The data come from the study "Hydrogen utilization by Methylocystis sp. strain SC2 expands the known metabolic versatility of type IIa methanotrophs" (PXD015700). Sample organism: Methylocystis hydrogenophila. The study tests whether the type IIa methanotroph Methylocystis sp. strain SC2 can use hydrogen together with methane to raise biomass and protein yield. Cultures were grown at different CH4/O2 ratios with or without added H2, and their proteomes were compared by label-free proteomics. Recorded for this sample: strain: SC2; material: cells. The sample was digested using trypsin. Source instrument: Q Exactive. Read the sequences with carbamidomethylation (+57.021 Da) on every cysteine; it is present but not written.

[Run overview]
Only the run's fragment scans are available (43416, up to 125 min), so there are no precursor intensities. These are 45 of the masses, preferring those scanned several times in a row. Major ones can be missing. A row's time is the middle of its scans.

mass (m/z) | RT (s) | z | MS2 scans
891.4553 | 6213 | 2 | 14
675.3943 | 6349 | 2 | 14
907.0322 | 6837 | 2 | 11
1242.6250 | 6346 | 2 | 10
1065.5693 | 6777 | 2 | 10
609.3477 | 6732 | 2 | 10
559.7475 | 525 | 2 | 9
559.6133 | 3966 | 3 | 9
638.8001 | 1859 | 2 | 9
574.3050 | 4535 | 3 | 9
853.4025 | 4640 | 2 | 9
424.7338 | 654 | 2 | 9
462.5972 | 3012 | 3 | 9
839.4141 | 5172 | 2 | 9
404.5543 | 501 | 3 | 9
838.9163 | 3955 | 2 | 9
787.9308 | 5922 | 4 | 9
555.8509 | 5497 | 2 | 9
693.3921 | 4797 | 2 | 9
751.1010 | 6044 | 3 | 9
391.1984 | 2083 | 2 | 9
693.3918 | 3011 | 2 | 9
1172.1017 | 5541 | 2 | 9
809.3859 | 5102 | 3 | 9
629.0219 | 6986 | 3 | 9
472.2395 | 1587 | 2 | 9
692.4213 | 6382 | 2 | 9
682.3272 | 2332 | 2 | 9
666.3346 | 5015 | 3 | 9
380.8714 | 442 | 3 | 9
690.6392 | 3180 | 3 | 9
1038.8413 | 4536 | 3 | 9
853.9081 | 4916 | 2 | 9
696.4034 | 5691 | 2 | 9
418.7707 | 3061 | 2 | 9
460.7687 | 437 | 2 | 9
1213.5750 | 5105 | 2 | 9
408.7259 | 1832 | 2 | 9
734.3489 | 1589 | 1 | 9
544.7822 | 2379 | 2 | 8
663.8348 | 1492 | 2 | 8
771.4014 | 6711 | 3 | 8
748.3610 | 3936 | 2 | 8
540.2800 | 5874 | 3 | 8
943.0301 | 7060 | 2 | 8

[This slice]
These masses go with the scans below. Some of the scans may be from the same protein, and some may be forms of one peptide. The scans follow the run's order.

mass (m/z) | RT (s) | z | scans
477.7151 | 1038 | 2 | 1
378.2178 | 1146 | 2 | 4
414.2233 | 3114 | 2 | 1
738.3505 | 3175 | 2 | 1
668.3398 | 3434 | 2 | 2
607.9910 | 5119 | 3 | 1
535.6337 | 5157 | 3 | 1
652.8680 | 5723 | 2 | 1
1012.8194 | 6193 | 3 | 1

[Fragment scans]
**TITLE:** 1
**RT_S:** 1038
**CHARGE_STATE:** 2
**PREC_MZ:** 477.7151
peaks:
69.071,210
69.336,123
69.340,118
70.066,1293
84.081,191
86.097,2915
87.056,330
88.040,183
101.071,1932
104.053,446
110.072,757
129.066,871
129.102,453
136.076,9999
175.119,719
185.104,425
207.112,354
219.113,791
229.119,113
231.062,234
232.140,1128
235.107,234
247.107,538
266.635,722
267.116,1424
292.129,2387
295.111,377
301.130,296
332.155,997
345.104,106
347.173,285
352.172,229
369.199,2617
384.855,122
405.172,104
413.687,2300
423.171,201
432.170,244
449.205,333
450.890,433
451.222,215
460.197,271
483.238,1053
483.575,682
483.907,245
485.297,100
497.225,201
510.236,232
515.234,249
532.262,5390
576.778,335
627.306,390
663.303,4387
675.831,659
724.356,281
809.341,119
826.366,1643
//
Rank 1: GAYMYHGR
Match probability: 99%
Fragment assignments:
* 175.12 = y1
* 232.14 = y2
* 369.20 = y3
* 532.26 = y4
* 266.64 = y4^2+
* 663.30 = y5
* 332.16 = y5^2+
* 826.37 = y6
* 413.69 = y6^2+
* 449.21 = y7^2+
* 129.07 = b2
* 292.13 = b3
* 423.17 = b4
* 352.17 = y3-17
* 515.23 = y4-17
* 809.34 = y6-17
* 405.17 = y6-17^2+
* 101.07 = a2
* 207.11 = internal AY-28
* 235.11 = internal AY
* 267.12 = internal YM-28
* 295.11 = internal YM
* 301.13 = internal YH
* 432.17 = internal MYH
* 104.05 = M immonium
* 110.07 = H immonium
* 136.08 = Y immonium

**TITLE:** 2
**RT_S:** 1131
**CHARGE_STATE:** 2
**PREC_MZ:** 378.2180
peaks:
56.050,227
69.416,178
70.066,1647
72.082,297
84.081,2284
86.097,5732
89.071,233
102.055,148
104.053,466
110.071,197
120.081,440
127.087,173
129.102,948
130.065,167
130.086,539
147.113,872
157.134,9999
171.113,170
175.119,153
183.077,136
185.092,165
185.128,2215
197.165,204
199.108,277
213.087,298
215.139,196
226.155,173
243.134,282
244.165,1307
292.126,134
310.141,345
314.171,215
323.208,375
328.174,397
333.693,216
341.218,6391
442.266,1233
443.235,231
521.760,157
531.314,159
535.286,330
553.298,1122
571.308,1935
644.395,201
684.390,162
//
Rank 1: IAETPPK
Match probability: 98%
Fragment assignments:
* 147.11 = y1
* 244.17 = y2
* 341.22 = y3
* 442.27 = y4
* 571.31 = y5
* 185.13 = b2
* 314.17 = b3
* 129.10 = y1-18
* 130.09 = y1-17
* 226.16 = y2-18
* 323.21 = y3-18
* 553.30 = y5-18
* 157.13 = a2
* 171.11 = internal TP-28
* 199.11 = internal TP
* 70.07 = P immonium
* 84.08 = K-17 immonium
* 86.10 = L/I immonium
* 102.06 = E immonium

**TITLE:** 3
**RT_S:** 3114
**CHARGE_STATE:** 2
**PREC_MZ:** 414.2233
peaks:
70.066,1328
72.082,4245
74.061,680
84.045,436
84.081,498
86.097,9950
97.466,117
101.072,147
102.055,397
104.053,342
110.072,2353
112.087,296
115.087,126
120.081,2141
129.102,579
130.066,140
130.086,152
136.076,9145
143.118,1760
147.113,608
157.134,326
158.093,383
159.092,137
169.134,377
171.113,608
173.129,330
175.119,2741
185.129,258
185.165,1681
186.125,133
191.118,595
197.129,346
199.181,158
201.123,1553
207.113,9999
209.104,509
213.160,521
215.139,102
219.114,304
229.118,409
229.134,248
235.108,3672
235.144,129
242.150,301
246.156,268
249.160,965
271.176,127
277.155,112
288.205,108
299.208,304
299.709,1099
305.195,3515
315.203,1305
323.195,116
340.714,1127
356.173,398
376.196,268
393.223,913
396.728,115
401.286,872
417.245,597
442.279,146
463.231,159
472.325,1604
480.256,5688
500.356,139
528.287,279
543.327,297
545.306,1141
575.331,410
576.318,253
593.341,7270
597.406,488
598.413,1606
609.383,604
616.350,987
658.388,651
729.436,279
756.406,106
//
Rank 1: AYLSFAR
Match probability: 98%
Fragment assignments:
* 175.12 = y1
* 246.16 = y2
* 393.22 = y3
* 480.26 = y4
* 593.34 = y5
* 756.41 = y6
* 235.11 = b2
* 158.09 = y1-17
* 376.20 = y3-17
* 463.23 = y4-17
* 575.33 = y5-18
* 576.32 = y5-17
* 207.11 = a2
* 173.13 = internal LS-28
* 191.12 = internal FA-28
* 201.12 = internal LS
* 219.11 = internal FA
* 249.16 = internal YL-28
* 277.16 = internal YL
* 86.10 = L/I immonium
* 112.09 = R-17 immonium
* 120.08 = F immonium
* 136.08 = Y immonium

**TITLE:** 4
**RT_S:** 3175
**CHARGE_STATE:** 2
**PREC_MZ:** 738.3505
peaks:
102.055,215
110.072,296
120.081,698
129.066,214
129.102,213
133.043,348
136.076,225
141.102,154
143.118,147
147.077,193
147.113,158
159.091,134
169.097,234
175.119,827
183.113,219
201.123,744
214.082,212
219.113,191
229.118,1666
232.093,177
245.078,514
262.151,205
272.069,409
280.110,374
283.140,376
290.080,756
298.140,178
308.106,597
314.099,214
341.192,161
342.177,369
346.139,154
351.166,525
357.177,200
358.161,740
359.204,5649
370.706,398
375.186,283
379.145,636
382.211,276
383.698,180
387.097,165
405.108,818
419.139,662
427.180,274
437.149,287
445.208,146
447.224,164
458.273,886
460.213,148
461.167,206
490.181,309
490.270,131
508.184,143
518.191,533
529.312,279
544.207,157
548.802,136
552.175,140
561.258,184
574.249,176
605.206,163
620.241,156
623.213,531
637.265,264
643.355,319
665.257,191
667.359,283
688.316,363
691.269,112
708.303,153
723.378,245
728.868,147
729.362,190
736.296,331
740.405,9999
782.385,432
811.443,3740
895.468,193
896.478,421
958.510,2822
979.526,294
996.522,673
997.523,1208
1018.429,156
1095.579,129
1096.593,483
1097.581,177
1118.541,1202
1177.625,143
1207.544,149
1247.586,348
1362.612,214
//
Rank 1: LDECFAPNAVPSR
Match probability: 99%
Fragment assignments:
* 175.12 = y1
* 262.15 = y2
* 359.20 = y3
* 458.27 = y4
* 529.31 = y5
* 643.36 = y6
* 740.41 = y7
* 370.71 = y7^2+
* 811.44 = y8
* 958.51 = y9
* 1118.54 = y10
* 1247.59 = y11
* 1362.61 = y12
* 229.12 = b2
* 358.16 = b3
* 518.19 = b4
* 665.26 = b5
* 736.30 = b6
* 1018.43 = b9
* 341.19 = y3-18
* 342.18 = y3-17
* 723.38 = y7-17
* 201.12 = a2
* 637.27 = a5
* 708.30 = a6
* 141.10 = internal AP-28
* 169.10 = internal AP
* 219.11 = internal FA
* 245.08 = internal DE
* 272.07 = internal EC-18
* 280.11 = internal CF-28
* 283.14 = internal APN
* 290.08 = internal EC
* 308.11 = internal CF
* 379.15 = internal CFA
* 382.21 = internal PNAV
* 387.10 = internal DEC-18
* 405.11 = internal DEC
* 419.14 = internal ECF-18
* 437.15 = internal ECF
* 508.18 = internal ECFA
* 552.18 = internal DECF
* 102.06 = E immonium
* 120.08 = F immonium
* 133.04 = C(cam) immonium

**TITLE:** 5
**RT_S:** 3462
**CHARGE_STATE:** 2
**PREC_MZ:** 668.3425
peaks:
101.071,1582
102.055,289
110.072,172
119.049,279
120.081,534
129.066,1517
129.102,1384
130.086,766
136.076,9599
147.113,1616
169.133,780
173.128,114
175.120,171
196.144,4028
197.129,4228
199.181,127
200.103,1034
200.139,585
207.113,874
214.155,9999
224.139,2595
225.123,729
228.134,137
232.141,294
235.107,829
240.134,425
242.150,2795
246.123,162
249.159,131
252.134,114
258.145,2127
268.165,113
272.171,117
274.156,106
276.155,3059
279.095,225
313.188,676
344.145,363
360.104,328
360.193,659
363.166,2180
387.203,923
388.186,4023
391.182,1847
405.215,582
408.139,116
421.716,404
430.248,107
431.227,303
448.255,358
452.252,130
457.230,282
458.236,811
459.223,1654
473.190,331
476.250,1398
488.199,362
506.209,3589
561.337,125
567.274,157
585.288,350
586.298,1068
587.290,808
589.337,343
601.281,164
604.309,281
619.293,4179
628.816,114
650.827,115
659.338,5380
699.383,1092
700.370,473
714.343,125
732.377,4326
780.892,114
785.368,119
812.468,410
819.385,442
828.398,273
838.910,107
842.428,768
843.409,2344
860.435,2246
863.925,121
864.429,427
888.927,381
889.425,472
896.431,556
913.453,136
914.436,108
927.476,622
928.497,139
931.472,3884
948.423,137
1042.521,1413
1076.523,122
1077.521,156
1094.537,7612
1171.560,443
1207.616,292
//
Rank 1: QIYAQIIDDEK
Match probability: 99%
Fragment assignments:
* 147.11 = y1
* 276.16 = y2
* 391.18 = y3
* 506.21 = y4
* 619.29 = y5
* 732.38 = y6
* 860.44 = y7
* 931.47 = y8
* 1094.54 = y9
* 1207.62 = y10
* 242.15 = b2
* 405.22 = b3
* 476.25 = b4
* 604.31 = b5
* 129.10 = y1-18
* 130.09 = y1-17
* 258.15 = y2-18
* 488.20 = y4-18
* 601.28 = y5-18
* 842.43 = y7-18
* 843.41 = y7-17
* 421.72 = y7-18^2+
* 457.23 = y8-18^2+
* 1076.52 = y9-18
* 224.14 = b2-18
* 225.12 = b2-17
* 387.20 = b3-18
* 388.19 = b3-17
* 458.24 = b4-18
* 459.22 = b4-17
* 586.30 = b5-18
* 699.38 = b6-18
* 700.37 = b6-17
* 812.47 = b7-18
* 1042.52 = b9-18
* 1171.56 = b10-18
* 101.07 = a1
* 214.16 = a2
* 448.26 = a4
* 659.34 = p-18^2+
* 200.10 = internal AQ
* 207.11 = internal YA-28
* 235.11 = internal YA
* 313.19 = internal AQI
* 344.15 = internal IDD
* 360.10 = internal DDE
* 363.17 = internal YAQ
* 473.19 = internal IDDE
* 102.06 = E immonium
* 136.08 = Y immonium
* 1077.52 = y9-18 isotope

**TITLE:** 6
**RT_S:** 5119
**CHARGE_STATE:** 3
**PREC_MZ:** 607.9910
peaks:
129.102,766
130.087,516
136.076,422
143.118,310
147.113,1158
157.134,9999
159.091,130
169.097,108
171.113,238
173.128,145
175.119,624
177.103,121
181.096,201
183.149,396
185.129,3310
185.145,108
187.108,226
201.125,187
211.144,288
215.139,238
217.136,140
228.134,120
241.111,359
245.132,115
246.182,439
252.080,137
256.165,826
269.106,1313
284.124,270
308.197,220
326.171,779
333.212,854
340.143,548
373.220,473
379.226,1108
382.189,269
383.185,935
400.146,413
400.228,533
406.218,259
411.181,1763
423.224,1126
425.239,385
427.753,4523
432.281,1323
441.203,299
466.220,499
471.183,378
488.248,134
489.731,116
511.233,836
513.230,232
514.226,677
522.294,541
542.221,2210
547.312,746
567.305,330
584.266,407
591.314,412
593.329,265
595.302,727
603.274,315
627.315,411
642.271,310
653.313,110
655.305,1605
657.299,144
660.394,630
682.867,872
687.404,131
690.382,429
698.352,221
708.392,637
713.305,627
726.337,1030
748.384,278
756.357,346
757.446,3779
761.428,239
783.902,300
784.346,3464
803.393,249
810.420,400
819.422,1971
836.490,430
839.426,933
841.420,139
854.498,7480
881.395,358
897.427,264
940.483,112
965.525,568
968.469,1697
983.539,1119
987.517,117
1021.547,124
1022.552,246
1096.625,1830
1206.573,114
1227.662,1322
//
Rank 1: AIAAMHMLEPPLDVSVK
Match probability: 99%
Fragment assignments:
* 147.11 = y1
* 246.18 = y2
* 333.21 = y3
* 432.28 = y4
* 547.31 = y5
* 660.39 = y6
* 757.45 = y7
* 379.23 = y7^2+
* 854.50 = y8
* 427.75 = y8^2+
* 983.54 = y9
* 1096.63 = y10
* 1227.66 = y11
* 682.87 = y12^2+
* 748.38 = y13^2+
* 783.90 = y14^2+
* 819.42 = y15^2+
* 185.13 = b2
* 256.17 = b3
* 595.30 = b6
* 726.34 = b7
* 839.43 = b8
* 968.47 = b9
* 129.10 = y1-18
* 130.09 = y1-17
* 836.49 = y8-18
* 965.53 = y9-18
* 810.42 = y15-18^2+
* 157.13 = a2
* 567.31 = a6
* 698.35 = a7
* 169.10 = internal VS-18
* 183.15 = internal PL-28
* 187.11 = internal VS
* 211.14 = internal PL
* 217.14 = internal ML-28
* 241.11 = internal MH-28
* 245.13 = internal ML
* 269.11 = internal MH
* 308.20 = internal PPL
* 326.17 = internal PLD
* 340.14 = internal AMH
* 382.19 = internal HML
* 400.15 = internal MHM
* 411.18 = internal AAMH
* 423.22 = internal PPLD
* 425.24 = internal PLDV
* 471.18 = internal AMHM
* 511.23 = internal HMLE
* 513.23 = internal MHML
* 522.29 = internal PPLDV

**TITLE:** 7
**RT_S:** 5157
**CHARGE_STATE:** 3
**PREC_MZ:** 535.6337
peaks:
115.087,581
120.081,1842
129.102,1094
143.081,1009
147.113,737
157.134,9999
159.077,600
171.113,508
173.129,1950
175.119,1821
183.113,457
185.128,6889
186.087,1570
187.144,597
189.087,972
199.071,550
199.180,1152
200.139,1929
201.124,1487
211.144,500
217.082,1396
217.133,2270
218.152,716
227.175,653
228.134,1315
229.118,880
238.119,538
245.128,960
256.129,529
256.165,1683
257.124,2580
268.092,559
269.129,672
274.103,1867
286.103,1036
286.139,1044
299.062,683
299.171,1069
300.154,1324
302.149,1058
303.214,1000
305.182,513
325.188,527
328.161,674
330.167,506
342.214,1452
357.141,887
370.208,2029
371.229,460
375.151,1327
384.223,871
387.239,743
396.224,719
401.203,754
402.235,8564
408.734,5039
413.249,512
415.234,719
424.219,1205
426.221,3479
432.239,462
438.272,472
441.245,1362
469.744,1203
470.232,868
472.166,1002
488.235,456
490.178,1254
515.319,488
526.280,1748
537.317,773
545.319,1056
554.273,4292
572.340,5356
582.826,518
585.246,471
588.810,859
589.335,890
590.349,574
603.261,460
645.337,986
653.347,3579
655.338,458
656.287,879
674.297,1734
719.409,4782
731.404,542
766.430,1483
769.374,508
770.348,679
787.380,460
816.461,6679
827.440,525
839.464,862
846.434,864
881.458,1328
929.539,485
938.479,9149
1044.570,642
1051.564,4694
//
Rank 1: LAAANIIGDIVQGGHR
Match probability: 99%
Fragment assignments:
* 175.12 = y1
* 426.22 = y4
* 653.35 = y6
* 766.43 = y7
* 881.46 = y8
* 938.48 = y9
* 469.74 = y9^2+
* 1051.56 = y10
* 526.28 = y10^2+
* 582.83 = y11^2+
* 185.13 = b2
* 256.17 = b3
* 441.25 = b5
* 839.46 = b9
* 269.13 = y5-17^2+
* 424.22 = b5-17
* 157.13 = a2
* 413.25 = a5
* 257.12 = internal AAN
* 286.14 = internal IGD
* 299.17 = internal ANI
* 328.16 = internal AAAN
* 370.21 = internal AANI
Likely also present: ALDTSADIPFGLPSAK/3 at m/z 534.95, with y1 147.11, y2 218.15, b3 300.15, y3 305.18, b4 401.20, y4 402.24, b5 488.24, y5 515.32, y6 572.34, b7 674.30, y7 719.41, b8 787.38, y8 816.46, y9 929.54, y10 1044.57

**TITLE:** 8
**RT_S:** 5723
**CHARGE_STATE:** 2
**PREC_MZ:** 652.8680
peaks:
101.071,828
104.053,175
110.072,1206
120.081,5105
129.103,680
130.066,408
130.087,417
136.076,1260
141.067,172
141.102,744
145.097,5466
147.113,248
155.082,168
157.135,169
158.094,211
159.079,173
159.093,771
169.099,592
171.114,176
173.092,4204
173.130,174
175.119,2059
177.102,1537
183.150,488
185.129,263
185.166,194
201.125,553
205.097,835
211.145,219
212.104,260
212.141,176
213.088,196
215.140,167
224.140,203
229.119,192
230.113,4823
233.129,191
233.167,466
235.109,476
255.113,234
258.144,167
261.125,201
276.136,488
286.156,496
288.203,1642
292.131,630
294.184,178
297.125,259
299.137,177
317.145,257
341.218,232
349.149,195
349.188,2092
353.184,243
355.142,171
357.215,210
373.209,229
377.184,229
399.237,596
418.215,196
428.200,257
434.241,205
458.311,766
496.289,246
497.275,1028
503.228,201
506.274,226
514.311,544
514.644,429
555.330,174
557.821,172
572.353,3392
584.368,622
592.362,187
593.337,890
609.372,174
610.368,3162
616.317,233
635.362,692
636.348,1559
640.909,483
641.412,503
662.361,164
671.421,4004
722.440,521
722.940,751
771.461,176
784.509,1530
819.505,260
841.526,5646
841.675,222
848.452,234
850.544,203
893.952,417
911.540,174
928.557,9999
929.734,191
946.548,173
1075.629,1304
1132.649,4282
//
Rank 1: unassigned

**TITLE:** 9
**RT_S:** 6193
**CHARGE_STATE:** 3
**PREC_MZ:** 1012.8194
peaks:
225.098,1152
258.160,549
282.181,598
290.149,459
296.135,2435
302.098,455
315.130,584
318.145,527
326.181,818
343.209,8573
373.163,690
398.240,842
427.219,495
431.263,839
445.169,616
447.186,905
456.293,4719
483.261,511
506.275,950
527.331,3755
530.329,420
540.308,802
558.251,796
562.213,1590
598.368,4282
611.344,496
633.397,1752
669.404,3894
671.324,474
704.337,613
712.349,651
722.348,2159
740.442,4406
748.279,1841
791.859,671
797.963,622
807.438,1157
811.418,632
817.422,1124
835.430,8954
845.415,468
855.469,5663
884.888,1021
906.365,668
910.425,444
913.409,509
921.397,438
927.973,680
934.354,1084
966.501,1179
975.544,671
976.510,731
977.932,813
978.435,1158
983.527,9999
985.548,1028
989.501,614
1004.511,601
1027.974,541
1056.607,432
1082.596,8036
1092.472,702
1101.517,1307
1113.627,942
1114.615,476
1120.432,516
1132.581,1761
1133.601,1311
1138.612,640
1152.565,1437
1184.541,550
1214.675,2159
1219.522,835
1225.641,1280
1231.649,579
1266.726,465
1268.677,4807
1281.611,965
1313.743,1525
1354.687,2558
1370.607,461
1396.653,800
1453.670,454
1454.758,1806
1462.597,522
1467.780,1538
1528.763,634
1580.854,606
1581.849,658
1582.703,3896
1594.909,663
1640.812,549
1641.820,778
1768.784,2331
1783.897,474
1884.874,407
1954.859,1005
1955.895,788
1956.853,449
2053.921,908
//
Rank 1: SHAPISELPGYEDGEWWVQDAAAALPAR
Match probability: 99%
Fragment assignments:
* 343.21 = y3
* 456.29 = y4
* 527.33 = y5
* 598.37 = y6
* 669.40 = y7
* 740.44 = y8
* 855.47 = y9
* 983.53 = y10
* 1082.60 = y11
* 1268.68 = y12
* 1454.76 = y13
* 1640.81 = y15
* 1884.87 = y17
* 1101.52 = y20^2+
* 225.10 = b2
* 296.14 = b3
* 506.28 = b5
* 722.35 = b7
* 835.43 = b8
* 989.50 = b10
* 1152.57 = b11
* 1281.61 = b12
* 1453.67 = b14
* 1582.70 = b15
* 791.86 = b15^2+
* 1768.78 = b16
* 884.89 = b16^2+
* 1954.86 = b17
* 977.93 = b17^2+
* 2053.92 = b18
* 1184.54 = b21^2+
* 326.18 = y3-17
* 966.50 = y10-17
* 483.26 = y10-18^2+
* 704.34 = b7-18
* 817.42 = b8-18
* 807.44 = a8
* 282.18 = internal API
* 302.10 = internal EDG
* 315.13 = internal QDA
* 318.15 = internal PGY
* 373.16 = internal WW
* 427.22 = internal PISE
* 447.19 = internal PGYE
* 562.21 = internal PGYED
* 978.44 = b17^2+ isotope
* 1641.82 = y15 isotope

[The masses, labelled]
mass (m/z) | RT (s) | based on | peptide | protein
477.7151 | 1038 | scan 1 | GAYMYHGR | rplR
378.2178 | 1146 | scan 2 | IAETPPK | WHG domain-containing protein (A0A3G8MB01)
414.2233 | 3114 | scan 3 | AYLSFAR | WHG domain-containing protein (A0A3G8MB01)
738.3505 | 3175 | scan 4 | LDECFAPNAVPSR | Methyltransferase domain-containing protein (A0ABX6EL40)
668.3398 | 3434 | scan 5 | QIYAQIIDDEK | rplR
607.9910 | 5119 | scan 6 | AIAAMHMLEPPLDVSVK | Methyltransferase domain-containing protein (A0ABX6EL40)
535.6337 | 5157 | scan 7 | LAAANIIGDIVQGGHR | Methyltransferase domain-containing protein (A0ABX6EL40)
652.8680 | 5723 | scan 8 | no label | -
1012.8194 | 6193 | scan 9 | SHAPISELPGYEDGEWWVQDAAAALPAR | Methyltransferase domain-containing protein (A0ABX6EL40)

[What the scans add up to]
- Scans 1 and 5: 2 peptides of Large ribosomal subunit protein uL18 (rplR, A0A3G8M858, Methylocystis rosea). These scans cover residues 37-47 and 98-105 of its 120 residues.
- Scans 2 and 3: 2 peptides of WHG domain-containing protein (EHO51_15435, A0A3G8MB01, Methylocystis rosea). These scans cover residues 106-112 and 186-192 of its 217 residues.
- Scans 4, 6, 7 and 9: 4 peptides of Methyltransferase domain-containing protein (F7D13_12660, A0ABX6EL40, Methylocystis rosea). These scans cover residues 21-49, 180-196 and 220-247 of its 448 residues.